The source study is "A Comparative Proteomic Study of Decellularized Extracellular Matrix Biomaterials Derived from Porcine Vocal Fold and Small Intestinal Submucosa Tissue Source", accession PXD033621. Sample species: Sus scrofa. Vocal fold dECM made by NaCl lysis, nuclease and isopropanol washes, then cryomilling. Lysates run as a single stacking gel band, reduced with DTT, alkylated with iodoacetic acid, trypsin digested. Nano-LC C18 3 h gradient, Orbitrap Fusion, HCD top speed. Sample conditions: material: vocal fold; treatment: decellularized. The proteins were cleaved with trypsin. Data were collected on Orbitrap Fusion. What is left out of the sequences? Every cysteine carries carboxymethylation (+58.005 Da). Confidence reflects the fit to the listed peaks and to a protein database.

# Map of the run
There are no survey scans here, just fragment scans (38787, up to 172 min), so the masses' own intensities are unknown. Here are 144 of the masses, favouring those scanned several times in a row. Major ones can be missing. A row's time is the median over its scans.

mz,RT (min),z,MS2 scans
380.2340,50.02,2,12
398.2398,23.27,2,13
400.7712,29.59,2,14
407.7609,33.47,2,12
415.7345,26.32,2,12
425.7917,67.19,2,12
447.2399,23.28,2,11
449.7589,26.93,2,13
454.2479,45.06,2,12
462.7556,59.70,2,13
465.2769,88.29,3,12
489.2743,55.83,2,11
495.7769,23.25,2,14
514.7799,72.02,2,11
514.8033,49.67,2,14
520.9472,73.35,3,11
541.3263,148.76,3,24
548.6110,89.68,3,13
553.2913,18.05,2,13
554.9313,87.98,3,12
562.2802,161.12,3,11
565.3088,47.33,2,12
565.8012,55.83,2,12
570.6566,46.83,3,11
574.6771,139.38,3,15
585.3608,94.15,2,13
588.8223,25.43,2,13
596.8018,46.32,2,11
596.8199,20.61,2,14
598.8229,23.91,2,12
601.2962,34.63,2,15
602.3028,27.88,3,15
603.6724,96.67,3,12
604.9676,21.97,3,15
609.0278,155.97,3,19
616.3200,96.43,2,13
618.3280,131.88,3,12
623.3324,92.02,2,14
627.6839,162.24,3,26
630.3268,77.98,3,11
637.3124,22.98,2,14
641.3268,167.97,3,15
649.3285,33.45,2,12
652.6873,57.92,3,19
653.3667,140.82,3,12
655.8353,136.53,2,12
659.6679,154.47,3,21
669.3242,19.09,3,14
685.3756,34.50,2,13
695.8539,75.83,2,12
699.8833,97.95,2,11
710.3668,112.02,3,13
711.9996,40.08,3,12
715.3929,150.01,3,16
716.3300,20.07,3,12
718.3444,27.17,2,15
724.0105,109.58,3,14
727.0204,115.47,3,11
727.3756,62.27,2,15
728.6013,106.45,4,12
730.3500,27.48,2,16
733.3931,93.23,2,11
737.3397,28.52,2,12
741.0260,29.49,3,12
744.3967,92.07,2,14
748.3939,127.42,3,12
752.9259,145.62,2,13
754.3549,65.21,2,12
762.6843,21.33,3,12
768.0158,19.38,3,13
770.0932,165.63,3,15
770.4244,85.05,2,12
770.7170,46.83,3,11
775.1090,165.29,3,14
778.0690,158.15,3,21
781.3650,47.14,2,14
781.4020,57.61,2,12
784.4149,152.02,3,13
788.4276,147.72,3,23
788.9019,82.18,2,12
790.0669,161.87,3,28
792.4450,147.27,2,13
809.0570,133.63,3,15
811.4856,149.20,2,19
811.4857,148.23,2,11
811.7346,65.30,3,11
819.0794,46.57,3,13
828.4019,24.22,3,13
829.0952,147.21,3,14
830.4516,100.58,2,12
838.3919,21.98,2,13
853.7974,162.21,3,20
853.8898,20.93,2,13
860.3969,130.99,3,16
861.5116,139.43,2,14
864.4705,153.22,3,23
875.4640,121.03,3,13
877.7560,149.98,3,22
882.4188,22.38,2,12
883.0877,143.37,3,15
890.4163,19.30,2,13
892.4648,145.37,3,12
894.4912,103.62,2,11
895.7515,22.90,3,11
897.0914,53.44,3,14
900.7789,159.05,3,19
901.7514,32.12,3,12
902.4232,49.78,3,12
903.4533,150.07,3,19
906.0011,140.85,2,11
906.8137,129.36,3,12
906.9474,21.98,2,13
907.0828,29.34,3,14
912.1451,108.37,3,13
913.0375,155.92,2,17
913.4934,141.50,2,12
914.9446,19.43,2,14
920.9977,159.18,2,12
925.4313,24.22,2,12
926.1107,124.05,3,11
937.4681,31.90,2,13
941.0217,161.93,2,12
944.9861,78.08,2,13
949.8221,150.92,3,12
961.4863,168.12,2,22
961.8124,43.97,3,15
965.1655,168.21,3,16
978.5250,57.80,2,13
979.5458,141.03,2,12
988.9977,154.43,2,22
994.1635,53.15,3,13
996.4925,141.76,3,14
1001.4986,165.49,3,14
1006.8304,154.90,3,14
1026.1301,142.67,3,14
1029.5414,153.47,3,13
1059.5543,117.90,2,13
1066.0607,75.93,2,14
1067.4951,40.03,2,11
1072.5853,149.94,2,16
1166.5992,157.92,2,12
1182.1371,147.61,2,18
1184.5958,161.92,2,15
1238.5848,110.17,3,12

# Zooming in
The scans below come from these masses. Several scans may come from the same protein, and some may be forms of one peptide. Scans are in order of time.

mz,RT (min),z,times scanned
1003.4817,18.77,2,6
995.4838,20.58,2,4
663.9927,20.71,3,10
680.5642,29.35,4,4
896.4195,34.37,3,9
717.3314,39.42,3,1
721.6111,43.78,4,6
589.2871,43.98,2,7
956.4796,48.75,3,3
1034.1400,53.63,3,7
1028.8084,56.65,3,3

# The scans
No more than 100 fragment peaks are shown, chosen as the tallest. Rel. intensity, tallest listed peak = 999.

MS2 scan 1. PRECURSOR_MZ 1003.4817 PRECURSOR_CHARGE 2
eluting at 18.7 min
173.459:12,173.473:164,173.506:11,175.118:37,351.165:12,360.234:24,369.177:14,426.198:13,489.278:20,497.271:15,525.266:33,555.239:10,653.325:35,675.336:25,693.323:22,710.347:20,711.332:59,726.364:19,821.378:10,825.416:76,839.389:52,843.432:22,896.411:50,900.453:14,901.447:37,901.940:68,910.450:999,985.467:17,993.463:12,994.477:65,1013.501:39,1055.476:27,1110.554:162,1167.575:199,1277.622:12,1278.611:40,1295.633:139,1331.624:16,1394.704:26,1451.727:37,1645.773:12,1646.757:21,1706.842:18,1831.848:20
Annotated peaks: 910.450 = y19²⁺, 1167.575 = y12, 1110.554 = y11, 1295.633 = y13, 825.416 = y17²⁺, 901.940 = y19-NH3²⁺, 994.477 = precursor-H2O²⁺, 711.332 = b8, 839.389 = b9, 896.411 = b10, 1278.611 = y13-NH3, 1013.501 = y10, 1451.727 = y15, 175.118 = y1, 901.447 = y19-H2O²⁺, 525.266 = int. P[Oxidation]GPTGV, 1394.704 = y14, 675.336 = y6, 360.234 = y3, 843.432 = y8, 693.323 = b8-H2O, 1831.848 = b20, 489.278 = y4, 726.364 = y15²⁺, 1706.842 = y18, 1331.624 = b15, 900.453 = y9, 369.177 = int. P[Oxidation]GPT, 426.198 = int. P[Oxidation]GPTG, 993.463 = b11, 1277.622 = y13-H2O, 821.378 = b9-H2O, 555.239 = b6
Best match: GEP[Oxidation]GPTGVQGPP[Oxidation]GPAGEEGKR (prob. 90%)

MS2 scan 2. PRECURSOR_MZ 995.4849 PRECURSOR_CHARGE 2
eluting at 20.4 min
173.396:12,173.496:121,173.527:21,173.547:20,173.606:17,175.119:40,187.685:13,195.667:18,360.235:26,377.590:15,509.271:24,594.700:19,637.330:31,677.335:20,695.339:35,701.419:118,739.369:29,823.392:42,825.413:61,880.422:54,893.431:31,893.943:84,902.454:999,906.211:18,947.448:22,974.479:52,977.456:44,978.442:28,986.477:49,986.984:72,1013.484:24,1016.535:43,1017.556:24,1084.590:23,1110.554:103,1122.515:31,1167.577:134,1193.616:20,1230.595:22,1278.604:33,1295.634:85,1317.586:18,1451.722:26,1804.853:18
Annotated peaks: 902.454 = y19²⁺, 1167.577 = y12, 1110.554 = y11, 1295.634 = y13, 893.943 = y19-NH3²⁺, 986.984 = precursor-H2O²⁺ isotope, 825.413 = y17²⁺, 880.422 = b10, 986.477 = precursor-H2O²⁺, 823.392 = b9, 175.119 = y1, 695.339 = b8, 1278.604 = y13-NH3, 360.235 = y3, 1451.722 = y15, 509.271 = int. PGPTGV
Best match: GEPGPTGVQGPP[Oxidation]GPAGEEGKR (prob. 35%)

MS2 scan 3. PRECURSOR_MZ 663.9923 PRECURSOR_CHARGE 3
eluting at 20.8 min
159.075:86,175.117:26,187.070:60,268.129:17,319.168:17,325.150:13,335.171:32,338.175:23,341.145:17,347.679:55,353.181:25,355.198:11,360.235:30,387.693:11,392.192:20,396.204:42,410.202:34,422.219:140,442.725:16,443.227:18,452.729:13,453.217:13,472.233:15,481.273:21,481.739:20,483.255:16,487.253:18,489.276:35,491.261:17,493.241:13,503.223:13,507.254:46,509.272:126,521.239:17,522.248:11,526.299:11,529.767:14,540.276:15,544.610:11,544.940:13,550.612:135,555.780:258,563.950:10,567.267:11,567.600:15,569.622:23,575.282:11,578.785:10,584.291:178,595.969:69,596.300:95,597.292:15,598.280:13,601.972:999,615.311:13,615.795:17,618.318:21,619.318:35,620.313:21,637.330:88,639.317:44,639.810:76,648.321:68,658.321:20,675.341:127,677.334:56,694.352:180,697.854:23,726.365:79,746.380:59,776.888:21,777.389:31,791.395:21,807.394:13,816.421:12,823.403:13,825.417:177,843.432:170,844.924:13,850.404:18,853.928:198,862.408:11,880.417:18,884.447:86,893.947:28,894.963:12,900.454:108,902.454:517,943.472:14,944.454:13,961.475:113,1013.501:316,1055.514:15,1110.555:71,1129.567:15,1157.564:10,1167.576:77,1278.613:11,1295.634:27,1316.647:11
Against scan 1, the neutral mass is about 15.99 Da lighter. The peaks in common include that scan's y8, y9, y10, y11, y12, y13, y15²⁺ and y17²⁺. Moved by the same mass, divided by the ion's charge: scan 1's b10 to 880.417, y19²⁺ to 902.454.
Annotated peaks: 601.972 = y19³⁺, 902.454 = y19²⁺, 1013.501 = y10, 555.780 = y11²⁺, 853.928 = y18²⁺, 584.291 = y12²⁺, 825.417 = y17²⁺, 843.432 = y8, 422.219 = y8²⁺, 675.341 = y6, 509.272 = int. PGPTGV, 900.454 = y9, 159.075 = a2, 726.365 = y15²⁺, 1167.576 = y12, 639.810 = y13-NH3²⁺, 1110.555 = y11, 648.321 = y13²⁺, 187.070 = b2, 746.380 = y7, 507.254 = y10²⁺, 639.317 = y13-H2O²⁺, 489.276 = y4, 410.202 = int. PGPTG, 777.389 = y16²⁺ isotope, 360.235 = y3, 893.947 = y19-NH3²⁺, 1295.634 = y13, 175.117 = y1, 353.181 = int. PGPT, 569.622 = y18³⁺, 338.175 = y6²⁺, 697.854 = y14²⁺, 618.318 = y5, 776.888 = y16²⁺, 658.321 = precursor-NH3³⁺, 880.417 = b10, 341.145 = b4, 268.129 = int. GPP[Oxidation], 521.239 = b6-H2O, 483.255 = int. PTGVQ, 540.276 = int. PTGVQG, 844.924 = y18-H2O²⁺, 493.241 = int. PP[Oxidation]GPAG, 325.150 = int. GPP[Oxidation]G, 1278.613 = y13-NH3, 355.198 = int. PTGV, 575.282 = y12-H2O²⁺, 862.408 = b10-H2O
Best match: GEPGPTGVQGPP[Oxidation]GPAGEEGKR (prob. 90%)

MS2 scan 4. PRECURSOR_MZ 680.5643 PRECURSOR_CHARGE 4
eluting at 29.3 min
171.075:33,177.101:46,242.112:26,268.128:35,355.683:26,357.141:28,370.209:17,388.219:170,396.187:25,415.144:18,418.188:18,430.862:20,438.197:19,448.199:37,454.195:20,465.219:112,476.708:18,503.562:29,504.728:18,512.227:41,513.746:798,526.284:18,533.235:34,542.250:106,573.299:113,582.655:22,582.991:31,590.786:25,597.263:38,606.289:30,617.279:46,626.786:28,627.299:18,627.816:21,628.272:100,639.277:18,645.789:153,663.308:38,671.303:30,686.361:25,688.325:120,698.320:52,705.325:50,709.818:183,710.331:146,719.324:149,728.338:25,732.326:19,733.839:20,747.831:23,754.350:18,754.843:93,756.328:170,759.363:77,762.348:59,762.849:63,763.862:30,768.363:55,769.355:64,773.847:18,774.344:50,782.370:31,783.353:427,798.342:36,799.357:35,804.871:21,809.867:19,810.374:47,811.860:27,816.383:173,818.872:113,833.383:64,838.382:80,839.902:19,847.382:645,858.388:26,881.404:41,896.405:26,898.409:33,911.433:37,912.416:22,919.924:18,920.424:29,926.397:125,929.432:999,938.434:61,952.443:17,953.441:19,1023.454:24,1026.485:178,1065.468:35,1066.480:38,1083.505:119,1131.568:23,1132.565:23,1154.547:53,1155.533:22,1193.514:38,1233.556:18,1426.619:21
Annotated peaks: 929.432 = y10, 513.746 = y11²⁺, 847.382 = b19²⁺, 783.353 = b17²⁺, 709.818 = b16²⁺, 1026.485 = y11, 816.383 = y9, 756.328 = b8, 388.219 = y4, 645.789 = b14²⁺, 926.397 = b10, 688.325 = y7, 1083.505 = y12, 818.872 = b18²⁺, 573.299 = y6, 465.219 = y10²⁺, 628.272 = int. P[Oxidation]GDRGE, 838.382 = b19-H2O²⁺, 759.363 = y8, 1154.547 = y13, 774.344 = b17-H2O²⁺, 512.227 = b11²⁺, 1066.480 = y12-NH3, 1193.514 = b13, 597.263 = b13²⁺, 268.128 = int. P[Oxidation]GP, 1065.468 = b24-NH3²⁺, 799.357 = y9-NH3, 171.075 = int. P[Oxidation]G, 671.303 = y7-NH3, 763.862 = y17²⁺, 357.141 = int. AP[Oxidation]GD, 242.112 = b3, 396.187 = int. P[Oxidation]GPAG, 1023.454 = b11, 454.195 = int. PP[Oxidation]GAD, 438.197 = int. P[Oxidation]GPP[Oxidation]G, 809.867 = b18-H2O²⁺, 839.902 = y19-H2O²⁺, 370.209 = y4-H2O
Best match: GAP[Oxidation]GDRGEP[Oxidation]GPP[Oxidation]GPAGFAGPP[Oxidation]GADGQP[Oxidation]GAK (prob. 40%)

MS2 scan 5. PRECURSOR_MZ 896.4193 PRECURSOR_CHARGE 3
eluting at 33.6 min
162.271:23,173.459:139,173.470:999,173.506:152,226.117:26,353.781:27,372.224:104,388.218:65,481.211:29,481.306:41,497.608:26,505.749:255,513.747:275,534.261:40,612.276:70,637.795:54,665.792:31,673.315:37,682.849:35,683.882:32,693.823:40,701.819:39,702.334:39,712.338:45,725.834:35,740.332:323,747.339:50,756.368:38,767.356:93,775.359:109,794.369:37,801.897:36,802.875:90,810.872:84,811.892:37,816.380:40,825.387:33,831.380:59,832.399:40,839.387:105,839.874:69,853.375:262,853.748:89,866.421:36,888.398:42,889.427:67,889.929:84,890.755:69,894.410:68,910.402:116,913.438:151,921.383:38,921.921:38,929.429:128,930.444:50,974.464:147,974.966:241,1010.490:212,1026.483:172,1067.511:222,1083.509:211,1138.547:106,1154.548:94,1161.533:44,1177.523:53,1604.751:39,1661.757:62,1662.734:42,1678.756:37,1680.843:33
Annotated peaks: 740.332 = b8, 853.375 = b9, 505.749 = y11²⁺, 974.966 = y22²⁺ isotope, 1067.511 = y12, 1010.490 = y11, 913.438 = y10, 974.464 = y22²⁺, 910.402 = b10, 775.359 = b17²⁺, 1138.547 = y13, 839.387 = b19²⁺, 810.872 = b18²⁺, 889.929 = y20²⁺ isotope, 612.276 = int. PGDRGE, 890.755 = precursor-NH3³⁺, 889.427 = y20²⁺, 388.218 = y4, 637.795 = b14²⁺, 1177.523 = b13, 712.338 = a8, 832.399 = y19-NH3²⁺, 816.380 = y9, 534.261 = y12²⁺, 701.819 = b16²⁺, 673.315 = b15²⁺, 825.387 = a9, 226.117 = b3
Best match: GAPGDRGEP[Oxidation]GPP[Oxidation]GPAGFAGPPGADGQP[Oxidation]GAK (prob. 30%)

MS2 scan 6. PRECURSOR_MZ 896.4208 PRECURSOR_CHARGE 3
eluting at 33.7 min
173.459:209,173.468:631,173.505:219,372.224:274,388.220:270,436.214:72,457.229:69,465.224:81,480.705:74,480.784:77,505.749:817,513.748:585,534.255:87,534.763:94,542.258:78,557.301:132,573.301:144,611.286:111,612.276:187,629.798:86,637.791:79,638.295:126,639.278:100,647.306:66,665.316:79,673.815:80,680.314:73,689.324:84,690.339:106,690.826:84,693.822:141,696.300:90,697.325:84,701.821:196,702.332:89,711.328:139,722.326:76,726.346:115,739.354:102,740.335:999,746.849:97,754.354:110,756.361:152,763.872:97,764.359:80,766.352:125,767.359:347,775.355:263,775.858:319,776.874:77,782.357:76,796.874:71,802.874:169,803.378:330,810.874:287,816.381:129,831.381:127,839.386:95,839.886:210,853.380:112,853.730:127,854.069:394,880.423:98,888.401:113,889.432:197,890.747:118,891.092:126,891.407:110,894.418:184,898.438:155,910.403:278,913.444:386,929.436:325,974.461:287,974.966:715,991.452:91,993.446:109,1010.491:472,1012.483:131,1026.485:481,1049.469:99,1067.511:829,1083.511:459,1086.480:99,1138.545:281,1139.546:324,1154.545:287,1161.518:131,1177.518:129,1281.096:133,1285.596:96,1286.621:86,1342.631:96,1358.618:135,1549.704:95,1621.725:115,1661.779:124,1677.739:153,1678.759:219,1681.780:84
Annotated peaks: 740.335 = b8, 1067.511 = y12, 505.749 = y11²⁺, 1010.491 = y11, 913.444 = y10, 1139.546 = y13 isotope, 775.858 = y18-NH3²⁺, 974.461 = y22²⁺, 810.874 = b18²⁺, 1138.545 = y13, 910.403 = b10, 388.220 = y4, 775.355 = b17²⁺, 889.432 = y20²⁺, 701.821 = b16²⁺, 612.276 = int. PGDRGE, 1677.739 = b19, 573.301 = y6, 816.381 = y9, 1177.518 = b13, 853.730 = y28³⁺, 766.352 = b17-H2O²⁺, 890.747 = precursor-NH3³⁺, 853.380 = b9, 611.286 = b7, 993.446 = y11-NH3, 1086.480 = b25²⁺, 1049.469 = b24-NH3²⁺, 880.423 = y20-H2O²⁺, 746.849 = y17-H2O²⁺, 1342.631 = y15, 1285.596 = y14, 1549.704 = b17, 839.386 = b19²⁺, 991.452 = b23-H2O²⁺, 534.255 = y12²⁺, 637.791 = b14²⁺, 722.326 = b8-H2O, 457.229 = y10²⁺
Best match: GAPGDRGEP[Oxidation]GPP[Oxidation]GPAGFAGPPGADGQP[Oxidation]GAK (prob. 35%); or GAPGDRGEP[Oxidation]GPPGPAGFAGPP[Oxidation]GADGQP[Oxidation]GAK (prob. 30%)

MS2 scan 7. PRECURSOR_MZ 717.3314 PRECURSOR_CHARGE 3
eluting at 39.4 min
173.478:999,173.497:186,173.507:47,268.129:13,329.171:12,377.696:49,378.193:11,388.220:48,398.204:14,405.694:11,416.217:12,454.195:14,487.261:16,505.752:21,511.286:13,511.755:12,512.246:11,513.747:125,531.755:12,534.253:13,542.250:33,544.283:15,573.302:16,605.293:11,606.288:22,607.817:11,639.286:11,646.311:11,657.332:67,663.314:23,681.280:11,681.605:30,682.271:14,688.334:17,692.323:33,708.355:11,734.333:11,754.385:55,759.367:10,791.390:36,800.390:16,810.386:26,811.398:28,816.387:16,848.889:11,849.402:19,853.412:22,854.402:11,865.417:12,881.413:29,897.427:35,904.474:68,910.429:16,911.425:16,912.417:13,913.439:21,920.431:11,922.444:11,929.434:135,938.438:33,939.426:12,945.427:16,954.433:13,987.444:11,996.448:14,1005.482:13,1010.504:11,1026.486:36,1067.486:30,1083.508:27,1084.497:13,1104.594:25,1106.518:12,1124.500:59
Annotated peaks: 929.434 = y10, 513.747 = y11²⁺, 1124.500 = b13, 388.220 = y4, 1026.486 = y11, 897.427 = y20²⁺, 542.250 = y12²⁺, 1067.486 = b12, 1083.508 = y12, 688.334 = y7, 911.425 = y10-H2O, 816.387 = y9, 573.302 = y6, 454.195 = b5, 996.448 = b11, 912.417 = y10-NH3, 268.129 = int. P[Oxidation]GP, 848.889 = y19²⁺, 759.367 = y8
Best match: GEP[Oxidation]GPP[Oxidation]GPAGFAGPP[Oxidation]GADGQP[Oxidation]GAK (prob. 35%)

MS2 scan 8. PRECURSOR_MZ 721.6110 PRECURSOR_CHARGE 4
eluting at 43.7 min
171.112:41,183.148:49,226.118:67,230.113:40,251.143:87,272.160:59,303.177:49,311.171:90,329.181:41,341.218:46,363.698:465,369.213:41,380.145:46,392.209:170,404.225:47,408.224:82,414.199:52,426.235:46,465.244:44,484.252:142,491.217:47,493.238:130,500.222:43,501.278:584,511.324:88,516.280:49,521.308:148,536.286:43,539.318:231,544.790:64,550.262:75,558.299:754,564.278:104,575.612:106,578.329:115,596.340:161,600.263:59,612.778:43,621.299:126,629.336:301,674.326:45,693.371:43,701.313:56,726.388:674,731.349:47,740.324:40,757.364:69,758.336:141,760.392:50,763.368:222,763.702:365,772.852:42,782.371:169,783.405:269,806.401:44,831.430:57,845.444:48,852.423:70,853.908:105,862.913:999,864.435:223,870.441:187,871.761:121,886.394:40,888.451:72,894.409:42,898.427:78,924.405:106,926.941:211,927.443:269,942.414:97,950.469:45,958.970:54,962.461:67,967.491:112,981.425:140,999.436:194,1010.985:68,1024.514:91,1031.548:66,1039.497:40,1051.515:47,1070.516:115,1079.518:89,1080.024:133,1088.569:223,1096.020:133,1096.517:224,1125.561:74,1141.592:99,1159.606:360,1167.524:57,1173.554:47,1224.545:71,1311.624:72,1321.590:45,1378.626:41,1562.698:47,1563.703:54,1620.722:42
Annotated peaks: 862.913 = y19²⁺, 558.299 = y6, 726.388 = y8, 501.278 = y5, 363.698 = y8²⁺, 763.702 = y26³⁺ isotope, 1159.606 = b14, 629.336 = y7, 783.405 = y9, 927.443 = y21²⁺ isotope, 539.318 = b6, 1096.517 = y25²⁺ isotope, 1088.569 = b13, 763.368 = y26³⁺, 926.941 = y21²⁺, 870.441 = y10, 392.209 = y9²⁺, 782.371 = y27³⁺, 596.340 = b7, 521.308 = b6-H2O, 484.252 = y11²⁺, 1080.024 = b25²⁺ isotope, 1096.020 = y25²⁺, 493.238 = int. PP[Oxidation]GPAG, 1070.516 = b25-H2O²⁺, 578.329 = b7-H2O, 967.491 = y11, 575.612 = y19³⁺, 853.908 = y19-H2O²⁺, 1141.592 = b14-H2O, 1024.514 = y12, 311.171 = b4-H2O, 1079.518 = b25²⁺, 511.324 = a6, 251.143 = y5²⁺, 408.224 = b5-H2O, 898.427 = y20²⁺, 1125.561 = y13, 1311.624 = y15, 852.423 = y29³⁺, 1010.985 = y23²⁺, 962.461 = y22²⁺, 226.118 = int. GPA, 1031.548 = b12, 272.160 = b3, 600.263 = int. P[Oxidation]GDKGE, 958.970 = b22²⁺, 414.199 = int. P[Oxidation]GDK, 303.177 = y3, 845.444 = b10-H2O, 404.225 = y4, 426.235 = b5, 674.326 = y23³⁺, 950.469 = y11-NH3, 329.181 = b4, 369.213 = int. LTGP, 171.112 = b2, 230.113 = int. TGA, 1039.497 = y24²⁺
Best match: GLTGPIGPP[Oxidation]GPAGAP[Oxidation]GDKGETGPSGPAGPTGAR (prob. 75%)

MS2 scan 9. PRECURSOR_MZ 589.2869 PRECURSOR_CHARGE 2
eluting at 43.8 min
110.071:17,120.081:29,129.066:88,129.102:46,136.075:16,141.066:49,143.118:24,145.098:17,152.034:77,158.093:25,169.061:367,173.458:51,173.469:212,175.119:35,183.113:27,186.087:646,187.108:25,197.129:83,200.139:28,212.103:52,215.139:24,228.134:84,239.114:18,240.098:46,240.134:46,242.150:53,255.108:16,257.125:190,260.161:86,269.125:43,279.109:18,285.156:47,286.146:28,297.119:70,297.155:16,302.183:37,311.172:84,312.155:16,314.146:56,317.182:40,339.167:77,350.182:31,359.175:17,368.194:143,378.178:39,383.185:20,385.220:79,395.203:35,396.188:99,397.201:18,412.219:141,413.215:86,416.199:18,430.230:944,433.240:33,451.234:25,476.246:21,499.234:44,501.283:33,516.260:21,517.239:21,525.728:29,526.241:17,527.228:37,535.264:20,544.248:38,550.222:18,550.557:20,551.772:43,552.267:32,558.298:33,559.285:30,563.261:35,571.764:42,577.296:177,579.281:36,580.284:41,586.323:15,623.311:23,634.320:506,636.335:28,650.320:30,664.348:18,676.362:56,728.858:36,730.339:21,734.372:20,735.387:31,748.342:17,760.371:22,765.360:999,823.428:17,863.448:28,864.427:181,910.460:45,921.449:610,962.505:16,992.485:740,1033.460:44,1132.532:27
Annotated peaks: 765.360 = y7, 430.230 = y4, 992.485 = y10, 186.087 = b2, 921.449 = y9, 634.320 = y6, 169.061 = b2-NH3, 257.125 = b3, 864.427 = y8, 577.296 = y5, 412.219 = y4-H2O, 396.188 = b5-NH3, 129.066 = int. AG, 260.161 = y2, 413.215 = b5, 228.134 = int. AGV, 385.220 = a5, 297.119 = b4-NH3, 314.146 = b4, 242.150 = y2-H2O, 240.098 = b3-NH3, 129.102 = y1-H2O, 580.284 = precursor-H2O²⁺, 317.182 = y3, 527.228 = b6-NH3, 395.203 = b5-H2O, 552.267 = y11-NH3²⁺, 120.081 = imm F, 158.093 = a2, 730.339 = b8-H2O, 383.185 = y7²⁺, 239.114 = b3-H2O, 526.241 = b6-H2O, 359.175 = int. AGVM, 748.342 = b8
Best match: GQAGVMGFP[Oxidation]GP[Oxidation]K (prob. 75%)

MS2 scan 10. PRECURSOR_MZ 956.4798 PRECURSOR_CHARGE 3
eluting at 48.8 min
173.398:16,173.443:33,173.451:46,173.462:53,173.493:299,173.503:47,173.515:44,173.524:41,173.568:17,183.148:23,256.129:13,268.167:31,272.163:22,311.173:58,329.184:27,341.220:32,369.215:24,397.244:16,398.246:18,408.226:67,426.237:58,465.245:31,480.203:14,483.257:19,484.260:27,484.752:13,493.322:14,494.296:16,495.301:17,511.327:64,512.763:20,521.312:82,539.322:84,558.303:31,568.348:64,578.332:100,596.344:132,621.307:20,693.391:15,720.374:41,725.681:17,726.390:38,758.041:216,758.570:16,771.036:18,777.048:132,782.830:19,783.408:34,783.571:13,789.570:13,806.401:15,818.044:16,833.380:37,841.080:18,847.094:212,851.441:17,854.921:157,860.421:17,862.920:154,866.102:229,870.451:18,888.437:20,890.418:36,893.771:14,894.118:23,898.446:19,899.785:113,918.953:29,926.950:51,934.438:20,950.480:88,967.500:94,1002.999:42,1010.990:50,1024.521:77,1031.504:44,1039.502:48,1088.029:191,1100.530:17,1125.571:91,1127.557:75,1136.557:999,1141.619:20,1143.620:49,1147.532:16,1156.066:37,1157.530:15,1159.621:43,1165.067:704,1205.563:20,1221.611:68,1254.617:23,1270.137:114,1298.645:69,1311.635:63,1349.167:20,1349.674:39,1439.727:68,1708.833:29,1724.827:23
Annotated peaks: none made
Best match: none found

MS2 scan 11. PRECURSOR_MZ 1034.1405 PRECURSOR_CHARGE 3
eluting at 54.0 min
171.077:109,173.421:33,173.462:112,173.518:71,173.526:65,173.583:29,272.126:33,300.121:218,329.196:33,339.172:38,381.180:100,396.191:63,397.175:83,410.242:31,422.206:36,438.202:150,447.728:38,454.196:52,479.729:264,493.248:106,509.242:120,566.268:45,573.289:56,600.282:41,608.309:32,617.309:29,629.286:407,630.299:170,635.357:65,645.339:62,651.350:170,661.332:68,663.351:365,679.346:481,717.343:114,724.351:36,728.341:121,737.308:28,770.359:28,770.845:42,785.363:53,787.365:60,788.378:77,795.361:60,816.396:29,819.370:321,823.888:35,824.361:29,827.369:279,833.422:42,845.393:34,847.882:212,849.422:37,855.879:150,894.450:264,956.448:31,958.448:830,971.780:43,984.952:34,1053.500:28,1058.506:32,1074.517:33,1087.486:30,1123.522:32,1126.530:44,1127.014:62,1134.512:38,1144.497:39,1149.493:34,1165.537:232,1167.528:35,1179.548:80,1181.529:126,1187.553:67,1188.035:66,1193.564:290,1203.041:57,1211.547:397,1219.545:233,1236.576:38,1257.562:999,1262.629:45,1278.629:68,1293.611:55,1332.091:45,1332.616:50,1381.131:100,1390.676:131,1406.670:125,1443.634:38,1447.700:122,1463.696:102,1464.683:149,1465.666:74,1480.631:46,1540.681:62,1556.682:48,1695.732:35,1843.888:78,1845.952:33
Annotated peaks: 1257.562 = y13, 958.448 = y10, 679.346 = b8, 629.286 = y13²⁺, 1211.547 = y25²⁺, 1193.564 = y13-CH4SO, 827.369 = y17²⁺, 479.729 = y10²⁺, 894.450 = y10-CH4SO, 300.121 = int. GEP[Oxidation], 651.350 = a8, 630.299 = y6, 438.202 = int. P[Oxidation]GPP[Oxidation]G, 855.879 = y18²⁺, 1390.676 = b15, 1447.700 = b16, 509.242 = int. P[Oxidation]GPP[Oxidation]GA, 717.343 = y7, 171.077 = int. P[Oxidation]G, 493.248 = int. PP[Oxidation]GAPG, 381.180 = int. P[Oxidation]GPP[Oxidation], 397.175 = int. P[Oxidation]PGE, 1179.548 = y25-CH4SO²⁺, 1843.888 = b20, 788.378 = y8, 1465.666 = y31²⁺, 661.332 = b8-H2O, 396.191 = int. QGP[Oxidation]P, 1540.681 = y16, 1203.041 = y25-NH3²⁺, 573.289 = y5, 454.196 = int. PGEP[Oxidation]G, 1332.091 = y28²⁺, 1262.629 = b14, 833.422 = b10, 770.845 = y16²⁺, 1443.634 = y15, 447.728 = y10-CH4SO²⁺, 1134.512 = y23²⁺, 845.393 = y9, 329.196 = y3, 608.309 = b7, 1087.486 = y11, 770.359 = y8-H2O
Best match: GLP[Oxidation]GPP[Oxidation]GAPGPQGFQGP[Oxidation]PGEP[Oxidation]GEP[Oxidation]GASGPM[Oxidation]GPR (prob. 30%); or GLP[Oxidation]GPP[Oxidation]GAPGPQGFQGPP[Oxidation]GEP[Oxidation]GEP[Oxidation]GASGPM[Oxidation]GPR (prob. 15%); or GLP[Oxidation]GPP[Oxidation]GAPGP[Oxidation]QGFQGPPGEP[Oxidation]GEP[Oxidation]GASGPM[Oxidation]GPR (prob. 15%)

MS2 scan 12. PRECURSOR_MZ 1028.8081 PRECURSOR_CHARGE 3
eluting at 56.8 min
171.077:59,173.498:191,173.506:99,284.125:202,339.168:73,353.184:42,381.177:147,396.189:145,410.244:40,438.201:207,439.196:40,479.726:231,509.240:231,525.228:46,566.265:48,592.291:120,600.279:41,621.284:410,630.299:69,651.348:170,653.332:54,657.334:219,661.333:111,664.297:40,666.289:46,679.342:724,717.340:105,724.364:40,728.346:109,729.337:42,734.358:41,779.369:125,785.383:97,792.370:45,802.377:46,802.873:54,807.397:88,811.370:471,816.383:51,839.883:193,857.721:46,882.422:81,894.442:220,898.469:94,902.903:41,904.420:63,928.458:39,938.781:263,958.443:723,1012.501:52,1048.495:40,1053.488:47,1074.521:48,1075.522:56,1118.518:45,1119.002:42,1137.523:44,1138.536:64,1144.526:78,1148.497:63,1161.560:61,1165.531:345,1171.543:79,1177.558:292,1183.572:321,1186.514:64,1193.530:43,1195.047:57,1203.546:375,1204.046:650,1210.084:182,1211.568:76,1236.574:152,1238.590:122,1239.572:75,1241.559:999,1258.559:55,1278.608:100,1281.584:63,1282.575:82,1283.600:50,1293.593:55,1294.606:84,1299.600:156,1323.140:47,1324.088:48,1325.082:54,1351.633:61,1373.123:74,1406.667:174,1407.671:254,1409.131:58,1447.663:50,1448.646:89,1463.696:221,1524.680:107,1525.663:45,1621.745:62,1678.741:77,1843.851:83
Annotated peaks: 1241.559 = y13, 679.342 = b8, 958.443 = y10, 1204.046 = y25²⁺ isotope, 811.370 = y17²⁺, 621.284 = y13²⁺, 1203.546 = y25²⁺, 1177.558 = y13-CH4SO, 1407.671 = b15 isotope, 479.726 = y10²⁺, 509.240 = int. P[Oxidation]GPP[Oxidation]GA, 1463.696 = b16, 894.442 = y10-CH4SO, 438.201 = int. P[Oxidation]GPP[Oxidation]G, 284.125 = int. PGE, 839.883 = y18²⁺, 1406.667 = b15, 651.348 = a8, 381.177 = int. P[Oxidation]GPP[Oxidation], 396.189 = int. P[Oxidation]GPQ, 779.369 = y17-CH4SO²⁺, 661.333 = b8-H2O, 1524.680 = y16, 717.340 = y7, 1278.608 = b14, 1448.646 = y31-H2O²⁺, 1843.851 = b20, 1171.543 = y25-CH4SO²⁺, 1144.526 = y12, 1678.741 = y18, 339.168 = int. PP[Oxidation]GA, 630.299 = y6, 1621.745 = y17, 171.077 = int. P[Oxidation]G, 1195.047 = y25-NH3²⁺, 1075.522 = b12 isotope, 1258.559 = y27-H2O²⁺, 802.873 = y17-H2O²⁺ isotope, 1324.088 = y28²⁺, 1074.521 = b12, 525.228 = int. PGEP[Oxidation]GA, 802.377 = y17-H2O²⁺, 1118.518 = y23²⁺, 600.279 = int. P[Oxidation]GPQGF, 928.458 = b11-H2O
Best match: GLP[Oxidation]GPP[Oxidation]GAP[Oxidation]GPQGFQGPPGEPGEP[Oxidation]GASGPM[Oxidation]GPR (prob. 30%)

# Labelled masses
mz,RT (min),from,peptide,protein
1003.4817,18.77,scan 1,GEP[Oxidation]GPTGVQGPP[Oxidation]GPAGEEGKR,COL1A1
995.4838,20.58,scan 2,GEPGPTGVQGPP[Oxidation]GPAGEEGKR (only a guess),"COL1A1, if the peptide is right"
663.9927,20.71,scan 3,GEPGPTGVQGPP[Oxidation]GPAGEEGKR,COL1A1
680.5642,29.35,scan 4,GAP[Oxidation]GDRGEP[Oxidation]GPP[Oxidation]GPAGFAGPP[Oxidation]GADGQP[Oxidation]GAK (only a guess),"COL1A1, if the peptide is right"
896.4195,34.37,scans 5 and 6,GAPGDRGEP[Oxidation]GPP[Oxidation]GPAGFAGPPGADGQP[Oxidation]GAK (only a guess),"COL1A1, if the peptide is right"
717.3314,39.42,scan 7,GEP[Oxidation]GPP[Oxidation]GPAGFAGPP[Oxidation]GADGQP[Oxidation]GAK (only a guess),"COL1A1, if the peptide is right"
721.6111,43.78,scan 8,GLTGPIGPP[Oxidation]GPAGAP[Oxidation]GDKGETGPSGPAGPTGAR (uncertain),"COL1A1, if the peptide is right"
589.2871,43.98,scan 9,GQAGVMGFP[Oxidation]GP[Oxidation]K (uncertain),"COL1A1, if the peptide is right"
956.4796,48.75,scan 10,no label,-
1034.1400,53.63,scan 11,GLP[Oxidation]GPP[Oxidation]GAPGPQGFQGP[Oxidation]PGEP[Oxidation]GEP[Oxidation]GASGPM[Oxidation]GPR (only a guess),"COL1A1, if the peptide is right"
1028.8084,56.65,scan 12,GLP[Oxidation]GPP[Oxidation]GAP[Oxidation]GPQGFQGPPGEPGEP[Oxidation]GASGPM[Oxidation]GPR (only a guess),"COL1A1, if the peptide is right"